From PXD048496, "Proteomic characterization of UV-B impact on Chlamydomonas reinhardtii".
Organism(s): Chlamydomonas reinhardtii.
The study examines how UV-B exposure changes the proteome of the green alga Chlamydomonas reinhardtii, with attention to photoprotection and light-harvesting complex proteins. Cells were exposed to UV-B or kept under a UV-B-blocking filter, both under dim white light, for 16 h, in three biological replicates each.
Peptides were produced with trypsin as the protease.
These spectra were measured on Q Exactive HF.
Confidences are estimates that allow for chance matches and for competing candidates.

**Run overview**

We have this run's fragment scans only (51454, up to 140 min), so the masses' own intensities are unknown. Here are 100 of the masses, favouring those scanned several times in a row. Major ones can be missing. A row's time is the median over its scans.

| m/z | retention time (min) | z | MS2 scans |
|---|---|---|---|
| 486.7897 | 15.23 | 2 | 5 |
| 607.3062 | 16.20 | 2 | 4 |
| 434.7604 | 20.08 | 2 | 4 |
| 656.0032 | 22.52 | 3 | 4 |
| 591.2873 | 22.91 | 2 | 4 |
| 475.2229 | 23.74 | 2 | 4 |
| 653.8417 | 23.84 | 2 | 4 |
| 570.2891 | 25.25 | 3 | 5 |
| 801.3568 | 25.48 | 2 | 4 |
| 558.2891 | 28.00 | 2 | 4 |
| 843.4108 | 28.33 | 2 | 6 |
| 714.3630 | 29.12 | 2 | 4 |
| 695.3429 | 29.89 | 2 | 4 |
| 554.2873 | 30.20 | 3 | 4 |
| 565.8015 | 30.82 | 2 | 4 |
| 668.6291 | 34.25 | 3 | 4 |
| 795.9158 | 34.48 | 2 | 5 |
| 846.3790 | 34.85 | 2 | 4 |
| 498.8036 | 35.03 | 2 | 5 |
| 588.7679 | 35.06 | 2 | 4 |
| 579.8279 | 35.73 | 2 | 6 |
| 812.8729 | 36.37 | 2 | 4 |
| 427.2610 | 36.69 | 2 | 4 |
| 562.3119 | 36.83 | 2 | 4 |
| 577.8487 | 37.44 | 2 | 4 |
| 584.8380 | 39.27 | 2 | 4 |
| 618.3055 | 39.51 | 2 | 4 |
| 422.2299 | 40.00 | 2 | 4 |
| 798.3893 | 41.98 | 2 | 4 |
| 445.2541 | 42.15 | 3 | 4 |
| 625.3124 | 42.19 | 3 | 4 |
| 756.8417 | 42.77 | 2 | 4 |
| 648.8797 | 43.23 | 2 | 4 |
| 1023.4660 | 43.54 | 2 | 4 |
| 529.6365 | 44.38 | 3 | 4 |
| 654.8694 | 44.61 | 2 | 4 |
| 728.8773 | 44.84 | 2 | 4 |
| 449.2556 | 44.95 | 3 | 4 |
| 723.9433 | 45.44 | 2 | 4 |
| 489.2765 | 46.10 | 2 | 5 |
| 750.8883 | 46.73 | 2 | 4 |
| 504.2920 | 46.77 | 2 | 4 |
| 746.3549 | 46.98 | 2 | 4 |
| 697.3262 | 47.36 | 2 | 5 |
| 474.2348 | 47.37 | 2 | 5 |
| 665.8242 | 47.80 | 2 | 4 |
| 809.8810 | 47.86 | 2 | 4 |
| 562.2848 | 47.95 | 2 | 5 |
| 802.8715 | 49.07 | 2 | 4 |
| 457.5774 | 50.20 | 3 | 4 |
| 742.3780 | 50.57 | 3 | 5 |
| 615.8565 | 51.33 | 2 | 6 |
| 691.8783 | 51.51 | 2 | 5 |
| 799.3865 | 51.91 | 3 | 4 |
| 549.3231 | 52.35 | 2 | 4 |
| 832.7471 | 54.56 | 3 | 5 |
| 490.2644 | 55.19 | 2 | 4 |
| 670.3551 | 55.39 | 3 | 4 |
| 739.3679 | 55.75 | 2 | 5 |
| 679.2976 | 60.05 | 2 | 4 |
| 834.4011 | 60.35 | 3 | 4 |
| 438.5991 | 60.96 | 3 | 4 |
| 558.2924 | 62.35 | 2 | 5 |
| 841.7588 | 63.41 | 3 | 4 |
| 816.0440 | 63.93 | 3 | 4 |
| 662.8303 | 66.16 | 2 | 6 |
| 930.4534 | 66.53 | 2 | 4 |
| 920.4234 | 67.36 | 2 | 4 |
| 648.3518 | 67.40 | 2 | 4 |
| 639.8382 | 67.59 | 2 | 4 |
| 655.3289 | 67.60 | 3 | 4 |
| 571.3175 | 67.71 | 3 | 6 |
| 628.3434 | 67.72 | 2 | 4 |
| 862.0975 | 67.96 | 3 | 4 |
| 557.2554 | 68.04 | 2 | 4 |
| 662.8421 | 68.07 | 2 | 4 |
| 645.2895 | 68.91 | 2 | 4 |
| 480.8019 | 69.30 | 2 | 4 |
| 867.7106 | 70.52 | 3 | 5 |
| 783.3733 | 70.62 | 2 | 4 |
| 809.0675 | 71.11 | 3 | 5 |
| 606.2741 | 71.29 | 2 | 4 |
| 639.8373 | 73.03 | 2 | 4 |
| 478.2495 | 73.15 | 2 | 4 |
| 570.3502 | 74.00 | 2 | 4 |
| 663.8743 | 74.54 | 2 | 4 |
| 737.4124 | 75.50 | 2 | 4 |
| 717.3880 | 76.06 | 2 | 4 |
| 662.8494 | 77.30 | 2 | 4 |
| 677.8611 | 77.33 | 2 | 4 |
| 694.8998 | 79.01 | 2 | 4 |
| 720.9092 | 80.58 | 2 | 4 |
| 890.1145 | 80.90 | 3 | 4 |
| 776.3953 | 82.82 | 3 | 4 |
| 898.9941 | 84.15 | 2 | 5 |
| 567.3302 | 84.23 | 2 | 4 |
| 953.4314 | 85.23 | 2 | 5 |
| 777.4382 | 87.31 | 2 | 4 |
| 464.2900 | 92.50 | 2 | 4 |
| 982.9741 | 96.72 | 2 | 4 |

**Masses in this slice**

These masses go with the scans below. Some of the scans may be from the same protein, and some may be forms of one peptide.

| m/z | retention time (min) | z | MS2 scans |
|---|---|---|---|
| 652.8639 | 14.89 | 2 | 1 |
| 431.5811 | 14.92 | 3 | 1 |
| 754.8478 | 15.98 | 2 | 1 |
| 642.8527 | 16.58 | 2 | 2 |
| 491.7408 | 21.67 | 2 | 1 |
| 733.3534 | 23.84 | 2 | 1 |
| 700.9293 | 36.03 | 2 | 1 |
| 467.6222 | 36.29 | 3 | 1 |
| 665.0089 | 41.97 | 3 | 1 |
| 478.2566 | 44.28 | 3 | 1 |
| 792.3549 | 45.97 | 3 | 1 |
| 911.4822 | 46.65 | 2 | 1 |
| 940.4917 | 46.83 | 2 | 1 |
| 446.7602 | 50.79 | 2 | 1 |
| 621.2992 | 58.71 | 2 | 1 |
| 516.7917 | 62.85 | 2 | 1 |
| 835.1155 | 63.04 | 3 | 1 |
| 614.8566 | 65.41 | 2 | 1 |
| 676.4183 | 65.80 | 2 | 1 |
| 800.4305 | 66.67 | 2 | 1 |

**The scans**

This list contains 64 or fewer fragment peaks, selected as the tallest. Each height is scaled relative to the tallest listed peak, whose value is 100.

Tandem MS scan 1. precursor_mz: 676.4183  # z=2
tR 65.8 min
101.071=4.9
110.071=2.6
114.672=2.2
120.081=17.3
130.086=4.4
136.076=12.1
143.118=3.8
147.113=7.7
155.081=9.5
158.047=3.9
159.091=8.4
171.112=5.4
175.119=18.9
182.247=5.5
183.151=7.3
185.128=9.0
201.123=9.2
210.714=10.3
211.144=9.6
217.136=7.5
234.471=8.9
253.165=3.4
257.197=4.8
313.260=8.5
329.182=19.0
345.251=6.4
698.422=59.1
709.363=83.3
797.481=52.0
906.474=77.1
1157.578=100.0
Ions assigned:
* 147.113 = y1+
* 698.422 = y7+
* 797.481 = y8+
* 201.123 = b2+
* 329.182 = b3+
* 130.086 = y1-NH3+
* 101.071 = imm Q
Rank 1: SLQLLVPLAAQAK 90%
Protein: WW domain-containing protein (CHLRE_10g444450v5, A0A2K3DAQ3)

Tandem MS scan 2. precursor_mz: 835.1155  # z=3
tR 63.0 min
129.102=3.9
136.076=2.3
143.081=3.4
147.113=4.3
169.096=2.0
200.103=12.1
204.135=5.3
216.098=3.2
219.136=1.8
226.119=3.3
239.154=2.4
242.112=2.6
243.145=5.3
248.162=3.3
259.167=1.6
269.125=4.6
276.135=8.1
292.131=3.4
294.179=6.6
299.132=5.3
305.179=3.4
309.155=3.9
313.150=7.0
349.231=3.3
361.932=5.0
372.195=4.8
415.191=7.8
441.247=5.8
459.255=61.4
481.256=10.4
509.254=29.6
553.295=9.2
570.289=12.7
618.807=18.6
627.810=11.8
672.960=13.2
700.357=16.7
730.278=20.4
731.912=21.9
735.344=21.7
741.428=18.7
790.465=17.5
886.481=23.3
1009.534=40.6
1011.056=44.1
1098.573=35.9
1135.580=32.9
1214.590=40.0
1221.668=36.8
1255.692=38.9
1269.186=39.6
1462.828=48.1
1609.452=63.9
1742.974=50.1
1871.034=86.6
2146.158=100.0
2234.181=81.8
Ions assigned:
* 147.113 = y1+
* 204.135 = y2+
* 305.179 = y3+
* 459.255 = y5+
* 1098.573 = y12+
* 790.465 = y16++
* 1742.974 = y17+
* 1871.034 = y18+
* 2146.158 = y21+
* 143.081 = b2+
* 200.103 = b3+
* 415.191 = b6+
* 129.102 = y1-H2O+
* 441.247 = y5-H2O+
* 570.289 = y6-H2O+
* 1462.828 = y15-H2O+
* 731.912 = y15-H2O++
* 216.098 = int GAS
* 276.135 = int FQ
* 292.131 = int QY
* 313.150 = int PGTG
* 136.076 = imm Y
Rank 1: AAGASGAFQYVIIRPGGLVSEPGTGK 90%
Protein: NAD(P)-binding domain-containing protein (CHLRE_06g300700v5, A0A2K3DR14)

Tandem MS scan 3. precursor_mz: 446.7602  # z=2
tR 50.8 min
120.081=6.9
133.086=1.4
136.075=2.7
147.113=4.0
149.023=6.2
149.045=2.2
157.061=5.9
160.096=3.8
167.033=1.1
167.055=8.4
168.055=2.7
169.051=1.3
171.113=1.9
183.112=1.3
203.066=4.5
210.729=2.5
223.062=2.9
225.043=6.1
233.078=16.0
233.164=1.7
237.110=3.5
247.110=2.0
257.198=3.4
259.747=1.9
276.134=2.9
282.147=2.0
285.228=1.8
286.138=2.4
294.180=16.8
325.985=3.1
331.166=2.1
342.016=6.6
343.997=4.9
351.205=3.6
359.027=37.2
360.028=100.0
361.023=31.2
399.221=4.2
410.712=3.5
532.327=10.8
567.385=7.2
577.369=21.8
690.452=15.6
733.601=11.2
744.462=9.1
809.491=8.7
Ions assigned:
* 147.113 = y1+
* 294.180 = y2+
* 577.369 = y5+
* 690.452 = y6+
* 203.066 = b2+
* 120.081 = imm F
Rank 1: SDLGLIFK 95%
Protein: Pherophorin domain-containing protein (CHLRE_17g705500v5, A0A2K3CP83)

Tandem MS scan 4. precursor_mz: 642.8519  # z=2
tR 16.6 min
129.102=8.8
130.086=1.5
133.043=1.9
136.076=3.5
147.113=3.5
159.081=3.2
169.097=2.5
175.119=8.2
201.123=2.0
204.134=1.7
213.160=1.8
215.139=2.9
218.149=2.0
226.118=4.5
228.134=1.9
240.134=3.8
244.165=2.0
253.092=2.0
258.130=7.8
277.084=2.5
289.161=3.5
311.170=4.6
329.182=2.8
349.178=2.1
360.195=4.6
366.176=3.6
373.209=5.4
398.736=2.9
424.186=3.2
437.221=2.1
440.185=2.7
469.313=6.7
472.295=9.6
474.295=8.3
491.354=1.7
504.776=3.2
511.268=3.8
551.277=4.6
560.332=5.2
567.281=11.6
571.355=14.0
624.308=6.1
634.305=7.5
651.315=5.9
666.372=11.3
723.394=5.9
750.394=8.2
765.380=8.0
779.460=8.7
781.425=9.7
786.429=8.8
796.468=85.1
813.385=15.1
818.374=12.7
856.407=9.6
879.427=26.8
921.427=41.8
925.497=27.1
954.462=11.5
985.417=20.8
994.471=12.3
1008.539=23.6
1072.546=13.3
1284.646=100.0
Ions assigned:
* 175.119 = y1+
* 571.355 = y5+
* 796.468 = y7+
* 398.736 = y7++
* 1072.546 = y9+
* 213.160 = b2+
* 360.195 = b3+
* 1008.539 = y9-CH4SO+
Rank 1: LVM[+15.9949]EPQPVTVR 99%
Protein: Pherophorin domain-containing protein (CHLRE_17g705500v5, A0A2K3CP83)

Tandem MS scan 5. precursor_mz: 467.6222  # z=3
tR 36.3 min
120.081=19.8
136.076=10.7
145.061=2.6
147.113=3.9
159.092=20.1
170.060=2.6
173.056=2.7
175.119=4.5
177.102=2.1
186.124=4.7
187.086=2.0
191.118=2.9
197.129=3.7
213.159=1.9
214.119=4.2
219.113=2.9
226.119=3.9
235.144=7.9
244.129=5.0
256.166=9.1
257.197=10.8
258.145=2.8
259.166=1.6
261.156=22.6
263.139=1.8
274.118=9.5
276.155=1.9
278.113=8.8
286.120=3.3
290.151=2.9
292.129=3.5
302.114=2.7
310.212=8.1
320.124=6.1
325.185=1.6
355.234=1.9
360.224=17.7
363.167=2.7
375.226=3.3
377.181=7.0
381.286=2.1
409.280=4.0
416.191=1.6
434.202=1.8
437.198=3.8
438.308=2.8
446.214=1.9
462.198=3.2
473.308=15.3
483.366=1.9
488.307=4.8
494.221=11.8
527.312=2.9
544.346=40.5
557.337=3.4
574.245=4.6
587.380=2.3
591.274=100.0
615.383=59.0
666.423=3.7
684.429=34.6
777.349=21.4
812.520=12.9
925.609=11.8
Ions assigned:
* 147.113 = y1+
* 276.155 = y2+
* 375.226 = y3+
* 488.307 = y4+
* 587.380 = y5+
* 684.429 = y6+
* 812.520 = y7+
* 925.609 = y8+
* 263.139 = b2+
* 377.181 = b3+
* 258.145 = y2-H2O+
* 666.423 = y6-H2O+
* 235.144 = a2+
* 136.076 = imm Y
Rank 1: VYNVLKPVLVEK 99%
Protein: NAD(P)-binding domain-containing protein (CHLRE_06g300700v5, A0A2K3DR14)
Further peaks fit a co-eluting peptide: GVWPGMMR (2+), giving y1+ 175.119, y3+ 437.198, y4+ 494.221, y5+ 591.274, y6+ 777.349

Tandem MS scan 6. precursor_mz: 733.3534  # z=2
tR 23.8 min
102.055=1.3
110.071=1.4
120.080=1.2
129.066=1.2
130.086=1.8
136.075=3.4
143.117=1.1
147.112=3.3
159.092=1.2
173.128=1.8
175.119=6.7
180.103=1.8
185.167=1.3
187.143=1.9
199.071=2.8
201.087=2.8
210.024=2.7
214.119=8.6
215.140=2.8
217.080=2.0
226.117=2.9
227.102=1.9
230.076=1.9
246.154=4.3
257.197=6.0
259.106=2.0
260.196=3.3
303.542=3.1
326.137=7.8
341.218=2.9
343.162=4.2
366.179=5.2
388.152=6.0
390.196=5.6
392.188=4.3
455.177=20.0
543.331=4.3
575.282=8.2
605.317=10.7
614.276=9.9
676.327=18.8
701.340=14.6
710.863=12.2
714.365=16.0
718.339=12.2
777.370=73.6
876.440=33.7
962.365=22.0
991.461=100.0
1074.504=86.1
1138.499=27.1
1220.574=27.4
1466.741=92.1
Ions assigned: none
Rank 1: not identified

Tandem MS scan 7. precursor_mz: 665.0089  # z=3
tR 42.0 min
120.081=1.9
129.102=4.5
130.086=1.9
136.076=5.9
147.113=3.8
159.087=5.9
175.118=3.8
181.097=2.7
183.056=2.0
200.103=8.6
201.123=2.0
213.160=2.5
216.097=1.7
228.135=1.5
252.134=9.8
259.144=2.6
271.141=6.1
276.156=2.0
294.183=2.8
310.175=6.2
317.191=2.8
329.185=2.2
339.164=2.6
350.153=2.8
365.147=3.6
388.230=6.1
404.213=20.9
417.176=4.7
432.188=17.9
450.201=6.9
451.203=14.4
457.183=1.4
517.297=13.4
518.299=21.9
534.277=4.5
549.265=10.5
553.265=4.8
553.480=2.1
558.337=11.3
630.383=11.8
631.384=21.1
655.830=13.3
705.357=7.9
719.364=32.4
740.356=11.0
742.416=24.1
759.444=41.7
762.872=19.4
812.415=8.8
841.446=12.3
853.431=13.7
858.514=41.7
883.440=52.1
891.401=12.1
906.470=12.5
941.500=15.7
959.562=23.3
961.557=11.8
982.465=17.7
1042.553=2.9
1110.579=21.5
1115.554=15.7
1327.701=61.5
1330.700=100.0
Ions assigned:
* 147.113 = y1+
* 310.175 = y2+
* 740.356 = y6+
* 853.431 = y7+
* 982.465 = y8+
* 1110.579 = y9+
* 705.357 = y12++
* 762.872 = y13++
* 812.415 = y14++
* 200.103 = b2+
* 271.141 = b3+
* 883.440 = b9+
* 129.102 = y1-H2O+
* 130.086 = y1-NH3+
* 136.076 = imm Y
Rank 1: AQAVVN[+0.9840]GEIKEISLDDYK 99%
Protein: Peroxiredoxin (CHLRE_02g114600v5, A8I2V3)

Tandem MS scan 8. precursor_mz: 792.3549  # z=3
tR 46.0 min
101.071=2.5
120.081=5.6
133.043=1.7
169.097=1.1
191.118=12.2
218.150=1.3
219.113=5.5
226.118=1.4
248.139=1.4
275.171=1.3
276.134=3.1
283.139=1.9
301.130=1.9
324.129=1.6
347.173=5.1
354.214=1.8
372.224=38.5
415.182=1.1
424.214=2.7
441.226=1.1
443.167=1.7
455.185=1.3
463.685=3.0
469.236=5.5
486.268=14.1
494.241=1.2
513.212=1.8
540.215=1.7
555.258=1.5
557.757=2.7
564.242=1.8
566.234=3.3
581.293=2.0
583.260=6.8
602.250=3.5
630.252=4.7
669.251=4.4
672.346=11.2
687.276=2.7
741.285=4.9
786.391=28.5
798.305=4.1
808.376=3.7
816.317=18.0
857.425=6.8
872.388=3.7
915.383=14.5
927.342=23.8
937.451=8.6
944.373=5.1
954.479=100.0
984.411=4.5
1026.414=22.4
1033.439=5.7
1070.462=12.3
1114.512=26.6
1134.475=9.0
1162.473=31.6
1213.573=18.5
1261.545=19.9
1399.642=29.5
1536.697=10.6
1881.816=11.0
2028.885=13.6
Ions assigned:
* 218.150 = y2+
* 275.171 = y3+
* 372.224 = y4+
* 486.268 = y5+
* 672.346 = y6+
* 786.391 = y7+
* 857.425 = y8+
* 954.479 = y9+
* 1114.512 = y10+
* 557.757 = y10++
* 1213.573 = y11+
* 1399.642 = y13+
* 1536.697 = y14+
* 1881.816 = y17+
* 2028.885 = y18+
* 219.113 = b2+
* 347.173 = b3+
* 494.241 = b4+
* 1033.439 = b9+
* 1162.473 = b10+
* 1261.545 = b11+
* 354.214 = y4-H2O+
* 469.236 = y5-NH3+
* 937.451 = y9-NH3+
* 1070.462 = b19-H2O++
* 191.118 = a2+
* 169.097 = int PA
* 226.118 = int PGA
* 248.139 = int FQ-CO
* 276.134 = int FQ
* 283.139 = int PAN
* 301.130 = int NW
* 324.129 = int EHG
* 583.260 = int PANWN
* 101.071 = imm Q
* 120.081 = imm F
* 133.043 = imm C(cam)
Rank 1: AFQFTDEHGEVC[+57.0215]PANWNPGAK 99%
Protein: Peroxiredoxin (CHLRE_02g114600v5, A8I2V3)

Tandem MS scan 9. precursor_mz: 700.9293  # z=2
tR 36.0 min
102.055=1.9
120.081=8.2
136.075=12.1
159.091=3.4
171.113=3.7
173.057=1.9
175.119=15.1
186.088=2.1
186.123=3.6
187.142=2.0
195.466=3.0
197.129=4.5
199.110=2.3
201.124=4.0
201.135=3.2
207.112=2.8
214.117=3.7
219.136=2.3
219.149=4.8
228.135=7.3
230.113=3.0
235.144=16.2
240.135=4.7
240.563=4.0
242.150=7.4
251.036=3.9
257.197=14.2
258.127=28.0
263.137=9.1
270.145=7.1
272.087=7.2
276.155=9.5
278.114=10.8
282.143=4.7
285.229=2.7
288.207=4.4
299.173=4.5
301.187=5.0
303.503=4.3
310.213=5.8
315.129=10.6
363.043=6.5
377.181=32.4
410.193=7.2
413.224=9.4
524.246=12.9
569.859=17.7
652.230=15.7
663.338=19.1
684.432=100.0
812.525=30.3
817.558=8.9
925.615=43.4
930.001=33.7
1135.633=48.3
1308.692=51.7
The same neutral mass as scan 5, at another charge and at about the same time. The peaks in common include scan 5's b2+, b3+, y2+, y6+, y7+ and y8+.
Ions assigned:
* 276.155 = y2+
* 684.432 = y6+
* 812.525 = y7+
* 925.615 = y8+
* 569.859 = y10++
* 263.137 = b2+
* 377.181 = b3+
* 235.144 = a2+
* 310.213 = int PVL
* 102.055 = imm E
* 136.075 = imm Y
Rank 1: VYNVLKPVLVEK 99%
Protein: NAD(P)-binding domain-containing protein (CHLRE_06g300700v5, A0A2K3DR14)

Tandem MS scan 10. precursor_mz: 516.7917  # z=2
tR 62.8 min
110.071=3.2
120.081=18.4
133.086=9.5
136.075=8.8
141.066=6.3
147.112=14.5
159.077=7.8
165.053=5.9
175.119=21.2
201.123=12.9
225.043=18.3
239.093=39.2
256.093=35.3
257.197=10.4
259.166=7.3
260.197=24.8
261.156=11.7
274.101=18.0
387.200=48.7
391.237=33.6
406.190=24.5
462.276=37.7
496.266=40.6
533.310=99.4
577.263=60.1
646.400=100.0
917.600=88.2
Ions assigned:
* 147.112 = y1+
* 260.197 = y2+
* 391.237 = y3+
* 462.276 = y4+
* 533.310 = y5+
* 646.400 = y6+
* 159.077 = b2+
* 274.101 = b3+
* 141.066 = b2-H2O+
* 256.093 = b3-H2O+
Rank 1: ASDILAAMLK 99%
Protein: S1 motif domain-containing protein (CHLRE_10g428750v5, A0A2K3D9Q2)

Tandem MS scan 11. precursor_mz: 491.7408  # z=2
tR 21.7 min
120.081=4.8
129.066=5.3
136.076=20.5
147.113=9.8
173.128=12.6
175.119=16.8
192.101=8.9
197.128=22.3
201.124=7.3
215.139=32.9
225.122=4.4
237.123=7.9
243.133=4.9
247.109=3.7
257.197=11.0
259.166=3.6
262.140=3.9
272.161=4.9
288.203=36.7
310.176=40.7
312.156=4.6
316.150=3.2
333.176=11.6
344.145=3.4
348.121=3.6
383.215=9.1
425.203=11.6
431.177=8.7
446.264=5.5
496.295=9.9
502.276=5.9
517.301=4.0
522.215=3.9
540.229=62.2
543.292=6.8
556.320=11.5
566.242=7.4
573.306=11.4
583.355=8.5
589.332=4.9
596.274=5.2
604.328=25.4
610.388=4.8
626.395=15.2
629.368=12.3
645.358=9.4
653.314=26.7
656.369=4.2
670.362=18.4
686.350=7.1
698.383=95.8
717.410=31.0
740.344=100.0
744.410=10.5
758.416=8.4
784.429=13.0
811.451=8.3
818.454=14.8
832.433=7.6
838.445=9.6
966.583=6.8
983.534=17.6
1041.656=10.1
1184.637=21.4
Relative to scan 7, the neutral mass is about 1010.54 Da lighter. Shared peaks include that scan's y1+, y2+ and y6+.
Ions assigned:
* 147.113 = y1+
* 310.176 = y2+
* 425.203 = y3+
* 540.229 = y4+
* 653.314 = y5+
* 740.344 = y6+
* 243.133 = b2+
* 522.215 = y4-H2O+
* 225.122 = b2-H2O+
* 312.156 = b3-H2O+
* 215.139 = a2+
* 316.150 = int SLD
* 344.145 = int LDD
* 431.177 = int SLDD
* 136.076 = imm Y
Rank 1: EISLDDYK 99%
Protein: Peroxiredoxin (CHLRE_02g114600v5, A8I2V3)

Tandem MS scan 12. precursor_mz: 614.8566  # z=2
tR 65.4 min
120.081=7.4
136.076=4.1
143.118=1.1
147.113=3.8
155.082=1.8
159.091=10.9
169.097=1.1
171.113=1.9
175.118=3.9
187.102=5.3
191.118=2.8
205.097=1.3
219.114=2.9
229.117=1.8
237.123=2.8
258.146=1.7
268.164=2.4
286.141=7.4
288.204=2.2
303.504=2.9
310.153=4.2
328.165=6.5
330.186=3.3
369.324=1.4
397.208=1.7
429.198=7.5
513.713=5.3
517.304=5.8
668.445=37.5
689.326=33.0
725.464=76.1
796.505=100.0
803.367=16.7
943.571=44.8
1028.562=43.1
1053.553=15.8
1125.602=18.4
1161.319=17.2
Ions assigned:
* 175.118 = y1+
* 288.204 = y2+
* 668.445 = y6+
* 725.464 = y7+
* 796.505 = y8+
* 943.571 = y9+
* 286.141 = b3+
* 258.146 = a3+
* 143.118 = int GL-CO
* 155.082 = int GP
* 171.113 = int GL
* 191.118 = int AF-CO
* 219.114 = int AF
* 268.164 = int PGL
* 120.081 = imm F
Rank 1: VDAFAGPGLLLR 99%
Protein: S1 motif domain-containing protein (CHLRE_10g428750v5, A0A2K3D9Q2)

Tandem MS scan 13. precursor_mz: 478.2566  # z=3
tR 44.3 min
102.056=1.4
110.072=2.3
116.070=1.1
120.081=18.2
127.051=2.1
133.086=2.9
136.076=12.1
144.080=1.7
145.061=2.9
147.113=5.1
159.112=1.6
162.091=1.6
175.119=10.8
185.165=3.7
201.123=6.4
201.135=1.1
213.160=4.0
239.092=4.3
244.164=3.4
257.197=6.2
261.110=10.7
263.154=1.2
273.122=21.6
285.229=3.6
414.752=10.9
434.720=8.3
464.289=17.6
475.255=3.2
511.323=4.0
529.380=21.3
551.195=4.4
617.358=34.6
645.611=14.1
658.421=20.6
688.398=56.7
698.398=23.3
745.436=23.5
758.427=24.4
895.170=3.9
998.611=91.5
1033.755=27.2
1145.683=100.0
Ions assigned:
* 175.119 = y1+
* 414.752 = y7++
* 464.289 = y8++
* 998.611 = y9+
* 1145.683 = y10+
* 698.398 = y6-NH3+
* 145.061 = a2+
* 185.165 = int VL-CO
* 201.123 = int LS
* 213.160 = int VL
* 120.081 = imm F
Rank 1: DGDFAVLSLRPSR 90%
Protein: S1 motif domain-containing protein (CHLRE_10g428750v5, A0A2K3D9Q2)

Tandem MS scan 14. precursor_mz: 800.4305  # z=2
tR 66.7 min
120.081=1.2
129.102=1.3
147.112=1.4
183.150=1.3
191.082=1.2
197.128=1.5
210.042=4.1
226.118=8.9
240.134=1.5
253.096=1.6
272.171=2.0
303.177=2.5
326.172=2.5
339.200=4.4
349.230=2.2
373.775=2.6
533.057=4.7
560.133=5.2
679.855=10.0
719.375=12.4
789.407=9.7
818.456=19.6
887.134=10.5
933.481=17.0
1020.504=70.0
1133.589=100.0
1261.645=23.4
Ions assigned:
* 272.171 = y2+
* 719.375 = y6+
* 818.456 = y7+
* 933.481 = y8+
* 1020.504 = y9+
* 1133.589 = y10+
* 1261.645 = y11+
* 679.855 = y12++
* 339.200 = b4+
* 226.118 = int PQ
* 120.081 = imm F
Rank 1: AGLPQLSDVFVSNPR 99%
Protein: S1 motif domain-containing protein (CHLRE_10g428750v5, A0A2K3D9Q2)

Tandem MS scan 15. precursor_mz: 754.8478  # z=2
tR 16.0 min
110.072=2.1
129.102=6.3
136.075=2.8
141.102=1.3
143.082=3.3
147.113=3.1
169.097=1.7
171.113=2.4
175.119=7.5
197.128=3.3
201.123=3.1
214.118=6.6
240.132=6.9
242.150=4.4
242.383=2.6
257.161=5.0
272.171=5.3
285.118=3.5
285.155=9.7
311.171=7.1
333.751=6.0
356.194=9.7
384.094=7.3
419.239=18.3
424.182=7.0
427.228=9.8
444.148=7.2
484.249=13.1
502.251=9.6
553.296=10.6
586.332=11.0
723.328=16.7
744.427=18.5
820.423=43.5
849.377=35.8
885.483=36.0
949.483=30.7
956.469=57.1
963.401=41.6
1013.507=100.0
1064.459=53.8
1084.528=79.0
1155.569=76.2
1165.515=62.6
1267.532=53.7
Ions assigned:
* 175.119 = y1+
* 272.171 = y2+
* 419.239 = y3+
* 849.377 = y7+
* 963.401 = y8+
* 1064.459 = y9+
* 1165.515 = y10+
* 143.082 = b2+
* 242.150 = b3+
Rank 1: AAVTTTNGEEDFPR at M+1 90%
Protein: S1 motif domain-containing protein (CHLRE_10g428750v5, A0A2K3D9Q2)

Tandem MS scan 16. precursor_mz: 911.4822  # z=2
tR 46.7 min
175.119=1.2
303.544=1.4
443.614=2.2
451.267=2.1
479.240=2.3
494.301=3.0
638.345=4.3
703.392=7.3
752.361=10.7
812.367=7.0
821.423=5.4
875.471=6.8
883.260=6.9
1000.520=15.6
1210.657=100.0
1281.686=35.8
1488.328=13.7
Ions assigned:
* 175.119 = y1+
* 703.392 = y7+
* 1000.520 = y10+
* 1210.657 = y12+
* 1281.686 = y13+
Rank 1: GPGAGAQAPLPAEGALVMGR at M+2 90%
Protein: S1 motif domain-containing protein (CHLRE_10g428750v5, A0A2K3D9Q2)

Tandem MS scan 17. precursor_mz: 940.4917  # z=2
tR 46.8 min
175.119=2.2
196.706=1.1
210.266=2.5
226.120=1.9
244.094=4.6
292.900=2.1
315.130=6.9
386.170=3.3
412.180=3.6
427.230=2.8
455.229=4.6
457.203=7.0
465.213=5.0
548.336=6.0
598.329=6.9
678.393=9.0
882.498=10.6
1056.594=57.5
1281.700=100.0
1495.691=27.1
Ions assigned:
* 1056.594 = y10+
* 1281.700 = y12+
* 244.094 = b2+
* 315.130 = b3+
* 386.170 = b4+
* 457.203 = b5+
* 226.120 = int PQ
Rank 1: DQAAAAAPQPELLDVSGVK 90%
Protein: S1 motif domain-containing protein (CHLRE_10g428750v5, A0A2K3D9Q2)

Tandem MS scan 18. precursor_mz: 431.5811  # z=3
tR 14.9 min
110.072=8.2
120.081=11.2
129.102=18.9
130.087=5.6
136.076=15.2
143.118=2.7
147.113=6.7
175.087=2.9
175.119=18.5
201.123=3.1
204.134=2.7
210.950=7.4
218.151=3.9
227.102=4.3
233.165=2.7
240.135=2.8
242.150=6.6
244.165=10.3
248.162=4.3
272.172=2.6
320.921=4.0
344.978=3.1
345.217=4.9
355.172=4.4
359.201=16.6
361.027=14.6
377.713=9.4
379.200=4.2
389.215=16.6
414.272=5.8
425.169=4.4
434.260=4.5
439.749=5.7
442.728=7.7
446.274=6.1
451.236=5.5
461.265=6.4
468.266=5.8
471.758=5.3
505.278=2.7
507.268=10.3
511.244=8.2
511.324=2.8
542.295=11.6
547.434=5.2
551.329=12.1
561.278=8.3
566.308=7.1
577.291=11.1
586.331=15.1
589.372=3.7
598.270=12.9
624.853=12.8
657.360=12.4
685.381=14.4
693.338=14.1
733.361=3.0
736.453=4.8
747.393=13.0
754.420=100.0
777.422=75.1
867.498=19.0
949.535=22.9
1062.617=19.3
Ions assigned:
* 147.113 = y1+
* 244.165 = y2+
* 586.331 = y5+
* 657.360 = y6+
* 754.420 = y7+
* 377.713 = y7++
* 867.498 = y8+
* 434.260 = y8++
* 129.102 = y1-H2O+
* 130.087 = y1-NH3+
* 747.393 = b8-NH3+
Rank 1: SPIQLPAGREPK 99%
Protein: C2 domain-containing protein (CHLRE_02g074900v5, A0A2K3E038)

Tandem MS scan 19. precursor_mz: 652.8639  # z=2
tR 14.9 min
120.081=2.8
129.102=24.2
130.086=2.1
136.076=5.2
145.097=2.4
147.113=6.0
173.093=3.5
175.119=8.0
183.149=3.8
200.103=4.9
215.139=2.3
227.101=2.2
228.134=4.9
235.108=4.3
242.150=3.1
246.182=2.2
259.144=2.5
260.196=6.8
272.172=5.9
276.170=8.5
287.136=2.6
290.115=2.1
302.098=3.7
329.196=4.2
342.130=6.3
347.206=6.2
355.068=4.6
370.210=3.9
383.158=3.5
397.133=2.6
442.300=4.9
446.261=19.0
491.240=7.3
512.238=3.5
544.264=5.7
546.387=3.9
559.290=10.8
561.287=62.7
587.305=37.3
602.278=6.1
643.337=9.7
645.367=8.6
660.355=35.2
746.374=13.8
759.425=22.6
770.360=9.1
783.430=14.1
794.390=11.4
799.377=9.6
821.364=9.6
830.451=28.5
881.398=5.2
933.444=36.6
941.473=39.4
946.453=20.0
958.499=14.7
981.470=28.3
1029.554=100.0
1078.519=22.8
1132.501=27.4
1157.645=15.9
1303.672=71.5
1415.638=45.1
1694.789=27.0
Ions assigned:
* 147.113 = y1+
* 260.196 = y2+
* 446.261 = y4+
* 561.287 = y5+
* 660.355 = y6+
* 759.425 = y7+
* 830.451 = y8+
* 1029.554 = y10+
* 1157.645 = y11+
* 276.170 = b2+
* 347.206 = b3+
* 645.367 = b6+
* 129.102 = y1-H2O+
* 130.086 = y1-NH3+
* 544.264 = y5-NH3+
* 643.337 = y6-NH3+
* 259.144 = b2-NH3+
* 329.196 = b3-H2O+
* 302.098 = int N[+0.9840]GE
* 370.210 = int AQAV
* 120.081 = imm F
Rank 1: FKAQAVVN[+0.9840]GEIK 98%
Protein: Peroxiredoxin (CHLRE_02g114600v5, A8I2V3)

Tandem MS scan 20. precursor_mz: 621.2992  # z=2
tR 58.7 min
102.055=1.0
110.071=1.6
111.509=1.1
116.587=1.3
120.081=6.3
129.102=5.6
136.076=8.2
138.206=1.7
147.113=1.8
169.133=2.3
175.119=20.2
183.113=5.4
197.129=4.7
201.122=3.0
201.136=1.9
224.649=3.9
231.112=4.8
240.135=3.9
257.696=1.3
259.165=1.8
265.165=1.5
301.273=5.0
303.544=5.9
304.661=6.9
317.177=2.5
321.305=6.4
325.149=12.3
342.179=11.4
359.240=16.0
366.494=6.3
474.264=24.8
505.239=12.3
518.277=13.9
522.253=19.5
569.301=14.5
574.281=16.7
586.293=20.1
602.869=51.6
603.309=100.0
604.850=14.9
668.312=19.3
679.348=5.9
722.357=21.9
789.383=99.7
Ions assigned:
* 175.119 = y1+
* 359.240 = y3+
* 474.264 = y4+
* 603.309 = y5+
* 789.383 = y6+
* 325.149 = b3+
* 586.293 = y5-NH3+
* 183.113 = a2+
* 342.179 = int VNQ
* 102.055 = imm E
Rank 1: [-17.0265]-QVNQWEDALR 99%
Protein: Intraflagellar transport protein 172 (IFT172, Q5DM57)

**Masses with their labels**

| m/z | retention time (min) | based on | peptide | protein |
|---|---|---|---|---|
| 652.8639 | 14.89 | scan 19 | FKAQAVVN[+0.9840]GEIK | Peroxiredoxin (A8I2V3) |
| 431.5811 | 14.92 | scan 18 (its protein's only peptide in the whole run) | SPIQLPAGREPK | C2 domain-containing protein (A0A2K3E038) (rests on one peptide) |
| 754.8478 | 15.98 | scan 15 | AAVTTTNGEEDFPR at M+1 | S1 motif domain-containing protein (A0A2K3D9Q2) |
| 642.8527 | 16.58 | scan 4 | LVM[+15.9949]EPQPVTVR | Pherophorin domain-containing protein (A0A2K3CP83) |
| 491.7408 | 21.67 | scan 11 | EISLDDYK | Peroxiredoxin (A8I2V3) |
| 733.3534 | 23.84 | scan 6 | unknown | - |
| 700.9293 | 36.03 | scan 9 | VYNVLKPVLVEK | NAD(P)-binding domain-containing protein (A0A2K3DR14) |
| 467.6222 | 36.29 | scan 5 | VYNVLKPVLVEK | NAD(P)-binding domain-containing protein (A0A2K3DR14) |
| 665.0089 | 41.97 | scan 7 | AQAVVN[+0.9840]GEIKEISLDDYK | Peroxiredoxin (A8I2V3) |
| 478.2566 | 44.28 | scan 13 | DGDFAVLSLRPSR | S1 motif domain-containing protein (A0A2K3D9Q2) |
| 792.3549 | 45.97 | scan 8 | AFQFTDEHGEVC[+57.0215]PANWNPGAK | Peroxiredoxin (A8I2V3) |
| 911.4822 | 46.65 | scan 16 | GPGAGAQAPLPAEGALVMGR at M+2 | S1 motif domain-containing protein (A0A2K3D9Q2) |
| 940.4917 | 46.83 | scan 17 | DQAAAAAPQPELLDVSGVK | S1 motif domain-containing protein (A0A2K3D9Q2) |
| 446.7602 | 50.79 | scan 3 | SDLGLIFK | Pherophorin domain-containing protein (A0A2K3CP83) |
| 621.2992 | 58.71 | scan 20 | [-17.0265]-QVNQWEDALR | IFT172 |
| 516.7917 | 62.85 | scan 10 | ASDILAAMLK | S1 motif domain-containing protein (A0A2K3D9Q2) |
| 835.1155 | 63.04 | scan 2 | AAGASGAFQYVIIRPGGLVSEPGTGK | NAD(P)-binding domain-containing protein (A0A2K3DR14) |
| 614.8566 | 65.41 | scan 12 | VDAFAGPGLLLR | S1 motif domain-containing protein (A0A2K3D9Q2) |
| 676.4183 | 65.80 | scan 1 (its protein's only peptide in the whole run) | SLQLLVPLAAQAK | WW domain-containing protein (A0A2K3DAQ3) (rests on one peptide) |
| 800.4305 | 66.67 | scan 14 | AGLPQLSDVFVSNPR | S1 motif domain-containing protein (A0A2K3D9Q2) |

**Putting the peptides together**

- Scans 2, 5 and 9: 2 peptides of NAD(P)-binding domain-containing protein (CHLRE_06g300700v5, A0A2K3DR14). These scans cover residues 171-182 and 191-216 of its 271 residues.
- Scans 3 and 4: 2 peptides of Pherophorin domain-containing protein (CHLRE_17g705500v5, A0A2K3CP83). These scans cover residues 477-484 and 584-594 of its 889 residues.
- Scans 7, 8, 11 and 19: 4 peptides of Peroxiredoxin (CHLRE_02g114600v5, A8I2V3). These scans cover residues 12-31 and 161-181 of its 198 residues.
- Scans 10, 12, 13, 14, 15, 16 and 17: 7 peptides of S1 motif domain-containing protein (CHLRE_10g428750v5, A0A2K3D9Q2). These scans cover residues 31-44, 153-162, 443-454, 888-902, 1407-1426, 1478-1490 and 1520-1538 of its 2183 residues.